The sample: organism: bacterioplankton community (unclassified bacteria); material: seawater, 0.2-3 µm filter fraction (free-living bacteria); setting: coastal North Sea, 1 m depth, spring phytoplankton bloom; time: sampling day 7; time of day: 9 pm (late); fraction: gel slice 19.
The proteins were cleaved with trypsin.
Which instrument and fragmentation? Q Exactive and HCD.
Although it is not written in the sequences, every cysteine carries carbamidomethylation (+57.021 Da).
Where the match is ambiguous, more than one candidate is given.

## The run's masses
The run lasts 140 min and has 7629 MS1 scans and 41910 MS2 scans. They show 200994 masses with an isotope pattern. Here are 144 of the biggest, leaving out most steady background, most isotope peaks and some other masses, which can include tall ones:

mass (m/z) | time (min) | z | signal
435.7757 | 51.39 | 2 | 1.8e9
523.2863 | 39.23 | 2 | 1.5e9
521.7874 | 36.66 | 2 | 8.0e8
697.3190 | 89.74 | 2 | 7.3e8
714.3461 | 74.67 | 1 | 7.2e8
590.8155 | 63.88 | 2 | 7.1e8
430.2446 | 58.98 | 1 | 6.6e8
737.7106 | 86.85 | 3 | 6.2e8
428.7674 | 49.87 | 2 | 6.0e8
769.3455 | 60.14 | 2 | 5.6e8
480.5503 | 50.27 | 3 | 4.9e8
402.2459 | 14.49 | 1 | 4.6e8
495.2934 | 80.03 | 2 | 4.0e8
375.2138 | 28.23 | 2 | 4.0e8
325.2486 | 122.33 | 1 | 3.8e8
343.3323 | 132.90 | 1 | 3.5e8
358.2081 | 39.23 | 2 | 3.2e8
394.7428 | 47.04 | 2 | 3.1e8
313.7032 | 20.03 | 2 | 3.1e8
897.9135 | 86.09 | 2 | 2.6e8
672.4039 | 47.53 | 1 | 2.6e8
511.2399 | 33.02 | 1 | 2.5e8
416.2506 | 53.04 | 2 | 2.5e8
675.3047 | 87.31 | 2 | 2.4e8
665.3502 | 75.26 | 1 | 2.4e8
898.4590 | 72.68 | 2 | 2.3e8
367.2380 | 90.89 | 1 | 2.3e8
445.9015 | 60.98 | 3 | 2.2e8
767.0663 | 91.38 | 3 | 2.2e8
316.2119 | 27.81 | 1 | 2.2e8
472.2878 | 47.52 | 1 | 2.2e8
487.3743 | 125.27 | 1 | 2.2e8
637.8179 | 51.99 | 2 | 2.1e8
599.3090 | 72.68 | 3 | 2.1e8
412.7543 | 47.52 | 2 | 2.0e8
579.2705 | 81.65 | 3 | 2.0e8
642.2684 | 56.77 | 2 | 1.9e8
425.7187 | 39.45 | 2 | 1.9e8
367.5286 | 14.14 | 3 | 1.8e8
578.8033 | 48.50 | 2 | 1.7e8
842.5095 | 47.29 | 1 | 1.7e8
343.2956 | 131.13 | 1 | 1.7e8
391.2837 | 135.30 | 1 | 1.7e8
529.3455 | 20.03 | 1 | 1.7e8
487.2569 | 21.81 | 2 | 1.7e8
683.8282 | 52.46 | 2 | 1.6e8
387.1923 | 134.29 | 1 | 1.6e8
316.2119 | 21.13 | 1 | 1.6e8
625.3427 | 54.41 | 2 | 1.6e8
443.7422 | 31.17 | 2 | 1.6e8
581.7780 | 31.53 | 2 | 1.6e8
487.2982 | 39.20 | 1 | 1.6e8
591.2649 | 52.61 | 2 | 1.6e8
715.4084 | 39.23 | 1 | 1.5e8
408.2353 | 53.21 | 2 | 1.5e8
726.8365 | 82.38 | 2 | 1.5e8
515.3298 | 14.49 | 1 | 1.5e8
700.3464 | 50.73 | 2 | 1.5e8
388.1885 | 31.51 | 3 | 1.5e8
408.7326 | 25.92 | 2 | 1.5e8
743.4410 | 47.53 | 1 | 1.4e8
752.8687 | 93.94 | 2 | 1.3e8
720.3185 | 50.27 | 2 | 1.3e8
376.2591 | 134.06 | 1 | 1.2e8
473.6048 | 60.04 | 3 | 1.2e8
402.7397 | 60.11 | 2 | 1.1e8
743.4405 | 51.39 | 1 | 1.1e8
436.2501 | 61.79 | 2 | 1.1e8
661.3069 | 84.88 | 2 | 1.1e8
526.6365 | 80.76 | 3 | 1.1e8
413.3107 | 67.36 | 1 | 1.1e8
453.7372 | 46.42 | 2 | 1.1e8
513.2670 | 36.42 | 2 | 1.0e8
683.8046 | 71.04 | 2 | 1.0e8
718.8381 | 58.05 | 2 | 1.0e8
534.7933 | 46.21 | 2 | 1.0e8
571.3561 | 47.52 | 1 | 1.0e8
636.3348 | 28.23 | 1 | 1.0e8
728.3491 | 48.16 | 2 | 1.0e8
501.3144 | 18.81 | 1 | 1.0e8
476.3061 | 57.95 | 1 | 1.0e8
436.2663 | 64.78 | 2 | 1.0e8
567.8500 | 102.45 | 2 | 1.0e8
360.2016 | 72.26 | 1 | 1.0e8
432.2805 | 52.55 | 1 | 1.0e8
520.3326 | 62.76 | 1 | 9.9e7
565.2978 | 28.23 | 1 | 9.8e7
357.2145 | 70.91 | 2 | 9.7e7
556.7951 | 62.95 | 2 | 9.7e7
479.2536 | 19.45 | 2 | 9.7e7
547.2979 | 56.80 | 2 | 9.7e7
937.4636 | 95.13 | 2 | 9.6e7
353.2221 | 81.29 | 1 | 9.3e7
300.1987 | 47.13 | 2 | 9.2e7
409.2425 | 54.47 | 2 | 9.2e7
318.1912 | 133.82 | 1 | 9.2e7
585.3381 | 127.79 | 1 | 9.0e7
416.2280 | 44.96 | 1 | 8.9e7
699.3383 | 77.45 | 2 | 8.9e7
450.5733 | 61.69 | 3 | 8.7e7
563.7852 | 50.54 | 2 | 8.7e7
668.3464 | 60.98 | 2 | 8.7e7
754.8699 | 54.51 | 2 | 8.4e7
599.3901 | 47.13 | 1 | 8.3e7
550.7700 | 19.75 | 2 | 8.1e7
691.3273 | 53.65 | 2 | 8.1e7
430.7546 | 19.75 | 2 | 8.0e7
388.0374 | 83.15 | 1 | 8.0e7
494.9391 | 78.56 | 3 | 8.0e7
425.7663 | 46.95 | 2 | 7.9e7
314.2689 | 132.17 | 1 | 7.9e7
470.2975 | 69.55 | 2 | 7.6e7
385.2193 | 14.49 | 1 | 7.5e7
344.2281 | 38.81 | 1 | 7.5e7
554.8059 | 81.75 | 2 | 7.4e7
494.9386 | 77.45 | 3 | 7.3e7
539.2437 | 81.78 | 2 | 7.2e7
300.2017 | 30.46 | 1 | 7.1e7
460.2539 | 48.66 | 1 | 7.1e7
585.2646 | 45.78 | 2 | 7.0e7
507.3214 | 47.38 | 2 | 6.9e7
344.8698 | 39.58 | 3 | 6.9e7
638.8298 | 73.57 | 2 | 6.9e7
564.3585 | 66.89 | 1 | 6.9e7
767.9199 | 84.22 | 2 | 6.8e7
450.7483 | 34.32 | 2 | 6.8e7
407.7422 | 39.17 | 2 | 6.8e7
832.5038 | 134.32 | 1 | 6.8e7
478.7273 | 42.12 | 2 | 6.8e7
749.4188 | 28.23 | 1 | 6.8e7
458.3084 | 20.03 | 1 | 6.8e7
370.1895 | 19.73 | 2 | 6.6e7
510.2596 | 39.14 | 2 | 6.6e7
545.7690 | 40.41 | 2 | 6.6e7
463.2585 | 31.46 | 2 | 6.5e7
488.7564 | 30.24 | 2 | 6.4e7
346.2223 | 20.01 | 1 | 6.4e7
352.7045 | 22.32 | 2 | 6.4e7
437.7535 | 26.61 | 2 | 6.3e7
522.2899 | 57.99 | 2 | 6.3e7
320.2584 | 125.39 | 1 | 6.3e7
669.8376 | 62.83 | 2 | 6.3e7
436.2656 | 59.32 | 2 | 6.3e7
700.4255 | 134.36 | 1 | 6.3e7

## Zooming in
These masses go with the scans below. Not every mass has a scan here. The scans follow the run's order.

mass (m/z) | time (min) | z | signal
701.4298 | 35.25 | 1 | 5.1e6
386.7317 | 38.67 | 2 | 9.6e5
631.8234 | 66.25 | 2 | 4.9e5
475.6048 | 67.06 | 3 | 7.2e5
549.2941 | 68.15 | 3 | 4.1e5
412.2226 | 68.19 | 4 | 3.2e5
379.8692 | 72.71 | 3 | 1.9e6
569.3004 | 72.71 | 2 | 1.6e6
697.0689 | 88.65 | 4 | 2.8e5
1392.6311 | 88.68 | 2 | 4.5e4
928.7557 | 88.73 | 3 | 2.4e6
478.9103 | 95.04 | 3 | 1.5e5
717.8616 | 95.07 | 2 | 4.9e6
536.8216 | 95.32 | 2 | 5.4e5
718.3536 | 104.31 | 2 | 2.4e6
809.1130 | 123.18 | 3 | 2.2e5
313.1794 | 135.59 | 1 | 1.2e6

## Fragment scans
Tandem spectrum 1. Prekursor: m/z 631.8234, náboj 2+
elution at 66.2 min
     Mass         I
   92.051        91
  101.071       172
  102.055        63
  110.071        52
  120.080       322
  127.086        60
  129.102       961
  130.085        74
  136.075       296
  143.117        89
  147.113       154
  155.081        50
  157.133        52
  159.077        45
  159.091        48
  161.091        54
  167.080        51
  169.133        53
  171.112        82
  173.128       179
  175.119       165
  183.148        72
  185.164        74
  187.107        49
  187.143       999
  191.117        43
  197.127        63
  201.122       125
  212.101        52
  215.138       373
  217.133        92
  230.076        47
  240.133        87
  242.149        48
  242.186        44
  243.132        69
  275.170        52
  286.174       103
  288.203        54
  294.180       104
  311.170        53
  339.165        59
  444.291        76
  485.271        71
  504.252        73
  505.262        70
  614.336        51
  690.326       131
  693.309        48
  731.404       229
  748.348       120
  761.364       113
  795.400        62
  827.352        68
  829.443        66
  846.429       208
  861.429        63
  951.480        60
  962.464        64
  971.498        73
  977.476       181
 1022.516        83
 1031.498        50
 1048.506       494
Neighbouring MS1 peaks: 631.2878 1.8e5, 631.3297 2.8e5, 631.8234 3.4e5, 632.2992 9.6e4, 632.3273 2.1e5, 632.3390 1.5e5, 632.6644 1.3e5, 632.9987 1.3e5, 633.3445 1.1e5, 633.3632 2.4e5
Proposed peptide: none found

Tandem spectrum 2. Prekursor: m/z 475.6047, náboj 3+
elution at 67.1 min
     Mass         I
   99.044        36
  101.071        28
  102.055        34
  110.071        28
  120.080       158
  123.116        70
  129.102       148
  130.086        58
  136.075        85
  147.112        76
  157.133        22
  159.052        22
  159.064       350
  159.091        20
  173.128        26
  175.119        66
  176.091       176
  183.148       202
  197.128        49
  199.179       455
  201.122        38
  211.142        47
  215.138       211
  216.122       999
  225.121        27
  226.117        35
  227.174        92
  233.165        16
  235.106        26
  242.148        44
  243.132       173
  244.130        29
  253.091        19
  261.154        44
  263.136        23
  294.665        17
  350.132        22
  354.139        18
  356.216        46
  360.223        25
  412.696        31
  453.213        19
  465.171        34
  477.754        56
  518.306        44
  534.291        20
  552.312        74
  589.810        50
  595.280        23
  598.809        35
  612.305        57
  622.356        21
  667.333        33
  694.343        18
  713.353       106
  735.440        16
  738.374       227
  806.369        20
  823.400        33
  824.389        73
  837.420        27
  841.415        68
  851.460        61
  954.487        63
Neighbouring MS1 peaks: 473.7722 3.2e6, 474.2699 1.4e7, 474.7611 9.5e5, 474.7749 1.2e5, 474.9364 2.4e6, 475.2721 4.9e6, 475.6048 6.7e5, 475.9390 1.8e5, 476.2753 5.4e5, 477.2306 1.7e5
Proposed peptide: LIELIQTHDVNK selected as M+2
P(correct): 0.99
Competing matches: -
Matched peaks: 101.071 imm Q, 102.055 imm E, 110.071 imm H, 129.102 y1-H2O, 130.086 y1-NH3, 147.112 y1, 199.179 a2, 227.174 b2, 244.130 y2-NH3, 261.154 y2, 354.139 int THD, 356.216 b3, 360.223 y3, 412.696 y7-NH3(2+), 477.754 y8(2+), 534.291 y9(2+), 589.810 y10-H2O(2+), 595.280 y5-NH3, 598.809 y10(2+), 612.305 y5, 713.353 y6, 823.400 y7-H2O, 824.389 y7-NH3, 841.415 y7, 954.487 y8

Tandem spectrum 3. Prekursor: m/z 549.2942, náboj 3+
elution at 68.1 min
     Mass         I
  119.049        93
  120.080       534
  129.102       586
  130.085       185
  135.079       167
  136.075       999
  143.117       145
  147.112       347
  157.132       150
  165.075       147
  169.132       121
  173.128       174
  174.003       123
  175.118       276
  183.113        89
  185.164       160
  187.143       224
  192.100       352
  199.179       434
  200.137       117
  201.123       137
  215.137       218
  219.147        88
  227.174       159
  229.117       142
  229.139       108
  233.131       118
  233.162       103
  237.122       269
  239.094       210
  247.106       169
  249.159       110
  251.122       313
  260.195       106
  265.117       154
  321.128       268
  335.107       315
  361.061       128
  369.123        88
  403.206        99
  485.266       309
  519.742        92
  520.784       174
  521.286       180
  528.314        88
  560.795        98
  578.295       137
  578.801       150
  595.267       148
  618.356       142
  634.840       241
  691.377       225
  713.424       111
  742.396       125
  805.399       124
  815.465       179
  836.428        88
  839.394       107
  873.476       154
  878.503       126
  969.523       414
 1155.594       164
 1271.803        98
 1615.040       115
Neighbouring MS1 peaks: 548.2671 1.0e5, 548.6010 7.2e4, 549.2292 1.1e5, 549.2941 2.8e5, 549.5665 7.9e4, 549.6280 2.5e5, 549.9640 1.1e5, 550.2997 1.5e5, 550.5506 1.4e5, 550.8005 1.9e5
Proposed peptide: YTIIDAPGHRDFIK
P(correct): 0.99
Competing matches: -
Matched peaks: 120.080 imm F, 129.102 y1-H2O, 130.085 y1-NH3, 136.075 imm Y, 147.112 y1, 237.122 a2, 247.106 b2-H2O, 260.195 y2, 265.117 b2, 485.266 y8(2+), 520.784 y9(2+), 521.286 y9(2+) isotope, 578.295 y10(2+), 578.801 y10(2+) isotope, 634.840 y11(2+), 691.377 y12(2+), 969.523 y8, 1155.594 y10

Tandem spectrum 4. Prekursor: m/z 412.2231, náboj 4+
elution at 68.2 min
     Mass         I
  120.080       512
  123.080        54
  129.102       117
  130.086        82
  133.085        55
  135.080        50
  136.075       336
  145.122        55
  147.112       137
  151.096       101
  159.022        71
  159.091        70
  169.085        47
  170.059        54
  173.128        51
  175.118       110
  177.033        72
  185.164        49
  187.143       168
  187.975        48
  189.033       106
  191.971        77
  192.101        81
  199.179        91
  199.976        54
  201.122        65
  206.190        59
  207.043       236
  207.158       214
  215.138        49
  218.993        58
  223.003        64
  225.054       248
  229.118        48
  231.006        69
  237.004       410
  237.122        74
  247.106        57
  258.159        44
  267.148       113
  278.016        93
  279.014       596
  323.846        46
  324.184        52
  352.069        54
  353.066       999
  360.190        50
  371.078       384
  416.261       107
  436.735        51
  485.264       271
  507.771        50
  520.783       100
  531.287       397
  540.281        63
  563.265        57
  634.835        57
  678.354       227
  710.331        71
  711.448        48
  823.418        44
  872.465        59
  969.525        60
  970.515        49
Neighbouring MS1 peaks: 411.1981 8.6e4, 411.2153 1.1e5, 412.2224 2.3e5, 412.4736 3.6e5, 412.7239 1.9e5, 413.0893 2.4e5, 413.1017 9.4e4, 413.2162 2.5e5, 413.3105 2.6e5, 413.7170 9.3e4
The same neutral mass as scan 3, at another charge and at about the same time. Recurring here: scan 3's y1, y8, y8(2+), y9(2+) and y11(2+).
Proposed peptide: YTIIDAPGHRDFIK
P(correct): 0.85
Competing matches: -
Matched peaks: 120.080 imm F, 129.102 y1-H2O, 130.086 y1-NH3, 136.075 imm Y, 147.112 y1, 237.122 a2, 247.106 b2-H2O, 323.846 y8(3+), 324.184 y8(3+) isotope, 360.190 b3-H2O, 436.735 y7(2+), 485.264 y8(2+), 520.783 y9(2+), 563.265 int PGHRD, 634.835 y11(2+), 710.331 int PGHRDF, 872.465 y7, 969.525 y8

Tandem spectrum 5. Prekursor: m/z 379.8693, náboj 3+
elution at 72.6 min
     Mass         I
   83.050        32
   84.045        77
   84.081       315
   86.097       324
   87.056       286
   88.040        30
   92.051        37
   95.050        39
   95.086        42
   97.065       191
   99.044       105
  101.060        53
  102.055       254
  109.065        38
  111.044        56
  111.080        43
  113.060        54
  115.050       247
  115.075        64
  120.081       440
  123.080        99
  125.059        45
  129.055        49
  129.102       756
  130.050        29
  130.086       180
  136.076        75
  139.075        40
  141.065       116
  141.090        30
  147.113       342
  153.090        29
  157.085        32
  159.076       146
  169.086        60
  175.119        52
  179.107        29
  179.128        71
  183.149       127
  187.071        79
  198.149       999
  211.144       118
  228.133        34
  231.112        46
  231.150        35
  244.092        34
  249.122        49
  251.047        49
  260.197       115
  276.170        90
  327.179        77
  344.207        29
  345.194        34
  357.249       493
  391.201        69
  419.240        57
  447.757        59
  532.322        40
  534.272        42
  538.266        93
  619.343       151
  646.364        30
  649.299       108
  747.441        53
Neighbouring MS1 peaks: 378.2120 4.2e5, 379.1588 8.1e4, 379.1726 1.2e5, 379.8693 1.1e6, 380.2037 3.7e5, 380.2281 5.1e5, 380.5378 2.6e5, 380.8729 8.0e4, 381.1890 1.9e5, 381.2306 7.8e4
Proposed peptide: GADFKFDPLK
P(correct): 0.99
Competing matches: -
Matched peaks: 84.081 imm K-NH3, 86.097 imm L/I, 88.040 imm D, 120.081 imm F, 129.102 y1-H2O, 130.086 y1-NH3, 147.113 y1, 179.128 y3(2+), 244.092 b3, 260.197 y2, 357.249 y3, 447.757 y7(2+), 538.266 int DFKF, 619.343 y5, 649.299 b6-NH3, 747.441 y6

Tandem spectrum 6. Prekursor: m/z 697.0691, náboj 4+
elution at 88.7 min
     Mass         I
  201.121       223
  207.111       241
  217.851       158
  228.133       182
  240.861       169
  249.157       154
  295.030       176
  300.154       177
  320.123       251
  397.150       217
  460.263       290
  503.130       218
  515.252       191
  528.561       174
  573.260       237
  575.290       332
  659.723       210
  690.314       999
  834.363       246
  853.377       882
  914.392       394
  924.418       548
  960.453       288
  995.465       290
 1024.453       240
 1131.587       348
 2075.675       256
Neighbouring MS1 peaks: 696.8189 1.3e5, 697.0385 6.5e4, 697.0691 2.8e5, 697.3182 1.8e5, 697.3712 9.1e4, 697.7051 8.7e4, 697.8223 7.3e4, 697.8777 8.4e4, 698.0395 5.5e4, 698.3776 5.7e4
Proposed peptide: QLYNASADTYYKANDAAAYDDWVR selected as M+1
P(correct): 0.90
Competing matches: -
Matched peaks: 460.263 y3, 573.260 b5-NH3, 575.290 y4, 690.314 y5, 853.377 y6, 924.418 y7, 995.465 y8

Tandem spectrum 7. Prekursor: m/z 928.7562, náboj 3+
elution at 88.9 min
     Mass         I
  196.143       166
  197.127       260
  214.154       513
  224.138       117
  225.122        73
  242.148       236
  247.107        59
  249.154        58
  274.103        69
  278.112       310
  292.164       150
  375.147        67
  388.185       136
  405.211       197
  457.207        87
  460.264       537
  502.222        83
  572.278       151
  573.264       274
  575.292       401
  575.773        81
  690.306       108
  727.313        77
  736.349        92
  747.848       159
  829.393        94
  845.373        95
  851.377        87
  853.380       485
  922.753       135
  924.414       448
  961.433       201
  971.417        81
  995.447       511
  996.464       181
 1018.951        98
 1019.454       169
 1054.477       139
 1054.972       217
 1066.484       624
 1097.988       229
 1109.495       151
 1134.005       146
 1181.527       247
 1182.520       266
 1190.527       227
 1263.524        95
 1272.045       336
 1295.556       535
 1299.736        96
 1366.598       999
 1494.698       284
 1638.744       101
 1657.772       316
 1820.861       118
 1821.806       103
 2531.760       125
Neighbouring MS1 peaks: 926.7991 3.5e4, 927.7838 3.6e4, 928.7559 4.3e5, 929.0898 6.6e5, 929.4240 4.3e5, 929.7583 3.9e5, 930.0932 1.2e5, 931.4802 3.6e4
Proposed peptide: QLYNASADTYYKANDAAAYDDWVR
P(correct): 0.99
Competing matches: -
Matched peaks: 214.154 a2, 224.138 b2-H2O, 225.122 b2-NH3, 242.148 b2, 274.103 int SAD, 278.112 int YN, 292.164 int YK, 375.147 int SADT, 388.185 b3-NH3, 405.211 b3, 460.264 y3, 502.222 b4-NH3, 572.278 b5-H2O, 573.264 b5-NH3, 575.292 y4, 736.349 b13-H2O(2+), 747.848 y13(2+), 829.393 y14(2+), 845.373 b8-H2O, 851.377 b15-NH3(2+), 853.380 y6, 922.753 precursor-H2O(3+), 924.414 y7, 961.433 y16(2+), 995.447 y8, 1018.951 y17(2+), 1019.454 y17(2+) isotope, 1054.477 y18(2+), 1054.972 y18(2+) isotope, 1066.484 y9, 1097.988 y19(2+), 1109.495 b10-H2O, 1181.527 y10, 1190.527 y21(2+), 1263.524 y22-NH3(2+), 1272.045 y22(2+), 1295.556 y11, 1366.598 y12, 1494.698 y13, 1657.772 y14

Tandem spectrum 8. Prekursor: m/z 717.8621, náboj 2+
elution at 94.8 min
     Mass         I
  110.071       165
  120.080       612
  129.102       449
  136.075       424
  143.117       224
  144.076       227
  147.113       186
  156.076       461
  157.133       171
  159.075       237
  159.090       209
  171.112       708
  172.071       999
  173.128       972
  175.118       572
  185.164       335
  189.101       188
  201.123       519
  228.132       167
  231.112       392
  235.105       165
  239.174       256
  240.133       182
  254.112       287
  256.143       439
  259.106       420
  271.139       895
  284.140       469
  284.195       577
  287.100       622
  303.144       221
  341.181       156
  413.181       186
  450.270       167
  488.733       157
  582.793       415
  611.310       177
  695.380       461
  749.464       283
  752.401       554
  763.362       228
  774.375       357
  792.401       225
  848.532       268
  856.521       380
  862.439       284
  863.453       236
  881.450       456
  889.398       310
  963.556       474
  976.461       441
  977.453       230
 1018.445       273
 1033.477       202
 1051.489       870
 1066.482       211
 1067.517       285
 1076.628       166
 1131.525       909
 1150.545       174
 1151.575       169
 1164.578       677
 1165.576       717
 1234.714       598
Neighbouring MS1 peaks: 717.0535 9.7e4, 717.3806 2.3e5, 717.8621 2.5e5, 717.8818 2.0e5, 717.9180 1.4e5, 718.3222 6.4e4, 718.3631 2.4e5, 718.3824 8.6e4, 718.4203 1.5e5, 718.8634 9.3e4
Proposed peptide: NGVPWEGPPVVFH
P(correct): 0.99
Competing matches: -
Matched peaks: 110.071 imm H, 120.080 imm F, 144.076 a2, 156.076 y1, 159.090 imm W, 172.071 b2, 254.112 b3-NH3, 271.139 b3, 303.144 y2, 413.181 int PWE, 582.793 y10(2+), 695.380 y6, 752.401 y7, 881.450 y8, 1067.517 y9, 1164.578 y10, 1165.576 y10 isotope

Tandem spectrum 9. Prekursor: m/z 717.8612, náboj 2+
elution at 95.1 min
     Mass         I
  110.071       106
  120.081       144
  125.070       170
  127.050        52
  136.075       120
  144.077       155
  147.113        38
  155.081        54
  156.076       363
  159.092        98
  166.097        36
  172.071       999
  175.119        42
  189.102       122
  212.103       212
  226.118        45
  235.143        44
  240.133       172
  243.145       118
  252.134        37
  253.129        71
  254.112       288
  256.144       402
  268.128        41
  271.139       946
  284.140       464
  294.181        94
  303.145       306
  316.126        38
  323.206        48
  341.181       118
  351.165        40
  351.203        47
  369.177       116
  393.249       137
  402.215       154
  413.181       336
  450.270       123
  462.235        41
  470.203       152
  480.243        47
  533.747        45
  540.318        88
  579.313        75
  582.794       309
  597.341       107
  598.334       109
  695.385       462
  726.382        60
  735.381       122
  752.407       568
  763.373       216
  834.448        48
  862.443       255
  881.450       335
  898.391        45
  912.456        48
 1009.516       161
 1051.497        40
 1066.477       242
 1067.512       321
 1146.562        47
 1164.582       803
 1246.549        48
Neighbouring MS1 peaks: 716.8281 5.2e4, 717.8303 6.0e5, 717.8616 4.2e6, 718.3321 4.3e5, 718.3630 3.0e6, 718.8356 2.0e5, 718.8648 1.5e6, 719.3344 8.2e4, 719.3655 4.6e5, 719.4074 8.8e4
Same precursor as scan 8 and at about the same time. Shared peaks include that scan's b3, y1, y2, y6, y7, y8, y10 and y10(2+).
Proposed peptide: NGVPWEGPPVVFH
P(correct): 0.99
Competing matches: -
Matched peaks: 110.071 imm H, 120.081 imm F, 144.077 a2, 155.081 int GP, 156.076 y1, 159.092 imm W, 172.071 b2, 243.145 a3, 252.134 int GPP, 253.129 b3-H2O, 254.112 b3-NH3, 256.144 int PW-CO, 271.139 b3, 284.140 int PW, 294.181 int PPV, 303.145 y2, 316.126 int WE, 351.165 b4-NH3, 351.203 int GPPV, 393.249 int PPVV, 402.215 y3, 413.181 int PWE, 470.203 int PWEG, 540.318 int PPVVF, 582.794 y10(2+), 598.334 y5, 695.385 y6, 752.407 y7, 881.450 y8, 1146.562 y10-H2O, 1164.582 y10

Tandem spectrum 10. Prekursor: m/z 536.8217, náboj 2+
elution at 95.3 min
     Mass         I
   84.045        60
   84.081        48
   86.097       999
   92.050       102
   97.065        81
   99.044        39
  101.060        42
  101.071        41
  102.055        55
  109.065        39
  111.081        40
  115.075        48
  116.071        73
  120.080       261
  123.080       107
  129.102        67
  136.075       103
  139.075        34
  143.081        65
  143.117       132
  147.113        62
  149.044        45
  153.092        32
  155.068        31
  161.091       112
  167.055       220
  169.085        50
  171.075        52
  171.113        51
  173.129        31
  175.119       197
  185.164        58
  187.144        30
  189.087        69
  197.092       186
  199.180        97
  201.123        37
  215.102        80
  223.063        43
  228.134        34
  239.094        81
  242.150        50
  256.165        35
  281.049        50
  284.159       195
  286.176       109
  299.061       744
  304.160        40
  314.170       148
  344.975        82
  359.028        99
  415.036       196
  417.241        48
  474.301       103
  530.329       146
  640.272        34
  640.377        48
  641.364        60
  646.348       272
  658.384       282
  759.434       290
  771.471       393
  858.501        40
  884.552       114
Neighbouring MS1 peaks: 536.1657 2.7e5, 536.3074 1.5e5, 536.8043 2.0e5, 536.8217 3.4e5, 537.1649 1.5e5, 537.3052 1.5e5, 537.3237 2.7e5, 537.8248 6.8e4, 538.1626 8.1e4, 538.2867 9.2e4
Proposed peptide: STLIQLLER
P(correct): 0.99
Competing matches: -
Matched peaks: 84.045 imm E-H2O, 86.097 imm L/I, 101.071 imm Q, 102.055 imm E, 161.091 a2, 171.075 b2-H2O, 175.119 y1, 189.087 b2, 284.159 b3-H2O, 304.160 y2, 417.241 y3, 530.329 y4, 640.377 y5-H2O, 641.364 y5-NH3, 658.384 y5, 771.471 y6, 884.552 y7

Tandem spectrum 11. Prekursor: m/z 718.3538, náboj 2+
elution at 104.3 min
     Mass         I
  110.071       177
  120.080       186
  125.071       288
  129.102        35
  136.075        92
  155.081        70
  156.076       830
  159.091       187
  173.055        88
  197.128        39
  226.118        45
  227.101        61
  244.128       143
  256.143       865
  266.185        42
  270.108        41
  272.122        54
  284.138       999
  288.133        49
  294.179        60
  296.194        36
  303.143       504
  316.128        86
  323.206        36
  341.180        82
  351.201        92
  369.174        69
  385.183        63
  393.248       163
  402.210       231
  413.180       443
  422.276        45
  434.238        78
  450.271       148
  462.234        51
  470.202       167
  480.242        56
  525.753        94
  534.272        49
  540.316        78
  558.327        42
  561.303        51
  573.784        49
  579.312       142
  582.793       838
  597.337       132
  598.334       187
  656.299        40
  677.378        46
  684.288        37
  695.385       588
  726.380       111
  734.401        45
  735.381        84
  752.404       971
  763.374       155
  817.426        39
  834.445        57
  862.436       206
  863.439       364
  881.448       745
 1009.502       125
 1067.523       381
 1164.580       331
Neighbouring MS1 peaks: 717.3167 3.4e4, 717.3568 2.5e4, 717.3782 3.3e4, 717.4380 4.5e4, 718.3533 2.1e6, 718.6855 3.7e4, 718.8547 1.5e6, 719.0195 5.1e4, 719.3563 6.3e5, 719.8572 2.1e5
Relative to scan 8, the neutral mass is about 0.98 Da heavier. The peaks in common include scan 8's y1, y2, y6, y7, y8, y9, y10 and y10(2+). Moved by the same mass: that scan's b2 to 173.055, b3 to 272.122.
Proposed peptide: N(+0.98)GVPWEGPPVVFH
P(correct): 0.98
Competing matches: -
Matched peaks: 110.071 imm H, 120.080 imm F, 155.081 int GP, 156.076 y1, 159.091 imm W, 173.055 b2, 197.128 int VP, 244.128 a3, 256.143 int PW-CO, 272.122 b3, 284.138 int PW, 288.133 int WE-CO, 294.179 int PPV, 296.194 int PVV, 303.143 y2, 316.128 int WE, 341.180 a4, 351.201 int GPPV, 369.174 b4, 393.248 int PPVV, 402.210 y3, 413.180 int PWE, 470.202 int PWEG, 540.316 int PPVVF, 573.784 y10-H2O(2+), 582.793 y10(2+), 598.334 y5, 656.299 a6, 684.288 b6, 695.385 y6, 752.404 y7, 863.439 y8-H2O, 881.448 y8, 1067.523 y9, 1164.580 y10

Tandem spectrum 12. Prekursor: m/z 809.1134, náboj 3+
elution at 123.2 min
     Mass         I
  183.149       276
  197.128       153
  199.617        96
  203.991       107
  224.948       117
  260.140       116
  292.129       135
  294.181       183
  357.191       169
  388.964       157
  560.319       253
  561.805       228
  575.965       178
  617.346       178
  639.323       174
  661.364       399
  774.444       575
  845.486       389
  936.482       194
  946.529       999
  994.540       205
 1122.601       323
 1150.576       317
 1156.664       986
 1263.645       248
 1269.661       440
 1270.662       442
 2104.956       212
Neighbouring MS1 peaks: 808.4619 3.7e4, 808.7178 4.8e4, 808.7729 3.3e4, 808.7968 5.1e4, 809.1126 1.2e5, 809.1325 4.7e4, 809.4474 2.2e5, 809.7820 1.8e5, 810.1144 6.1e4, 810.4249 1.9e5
Proposed peptide: PVSPHVTIYQFPITALTSIANR
P(correct): 0.90
Competing matches: -
Matched peaks: 197.128 b2, 292.129 int YQ, 560.319 y5, 561.805 b10(2+), 617.346 b6, 661.364 y6, 774.444 y7, 845.486 y8, 946.529 y9, 994.540 b9, 1122.601 b10, 1156.664 y11, 1269.661 b11, 1270.662 b11 isotope

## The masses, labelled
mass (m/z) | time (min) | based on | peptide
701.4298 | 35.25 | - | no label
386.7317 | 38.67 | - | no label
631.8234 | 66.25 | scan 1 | no label
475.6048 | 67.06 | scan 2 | LIELIQTHDVNK selected as M+2
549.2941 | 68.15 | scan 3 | YTIIDAPGHRDFIK
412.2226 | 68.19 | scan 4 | YTIIDAPGHRDFIK
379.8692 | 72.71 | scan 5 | GADFKFDPLK
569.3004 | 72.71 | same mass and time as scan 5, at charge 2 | GADFKFDPLK
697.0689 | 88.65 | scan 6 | QLYNASADTYYKANDAAAYDDWVR selected as M+1
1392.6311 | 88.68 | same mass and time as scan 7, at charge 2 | QLYNASADTYYKANDAAAYDDWVR
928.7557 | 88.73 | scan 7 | QLYNASADTYYKANDAAAYDDWVR
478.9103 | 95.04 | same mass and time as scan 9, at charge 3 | NGVPWEGPPVVFH
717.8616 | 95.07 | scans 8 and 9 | NGVPWEGPPVVFH
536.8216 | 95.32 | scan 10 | STLIQLLER
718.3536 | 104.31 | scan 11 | N(+0.98)GVPWEGPPVVFH
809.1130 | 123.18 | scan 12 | PVSPHVTIYQFPITALTSIANR
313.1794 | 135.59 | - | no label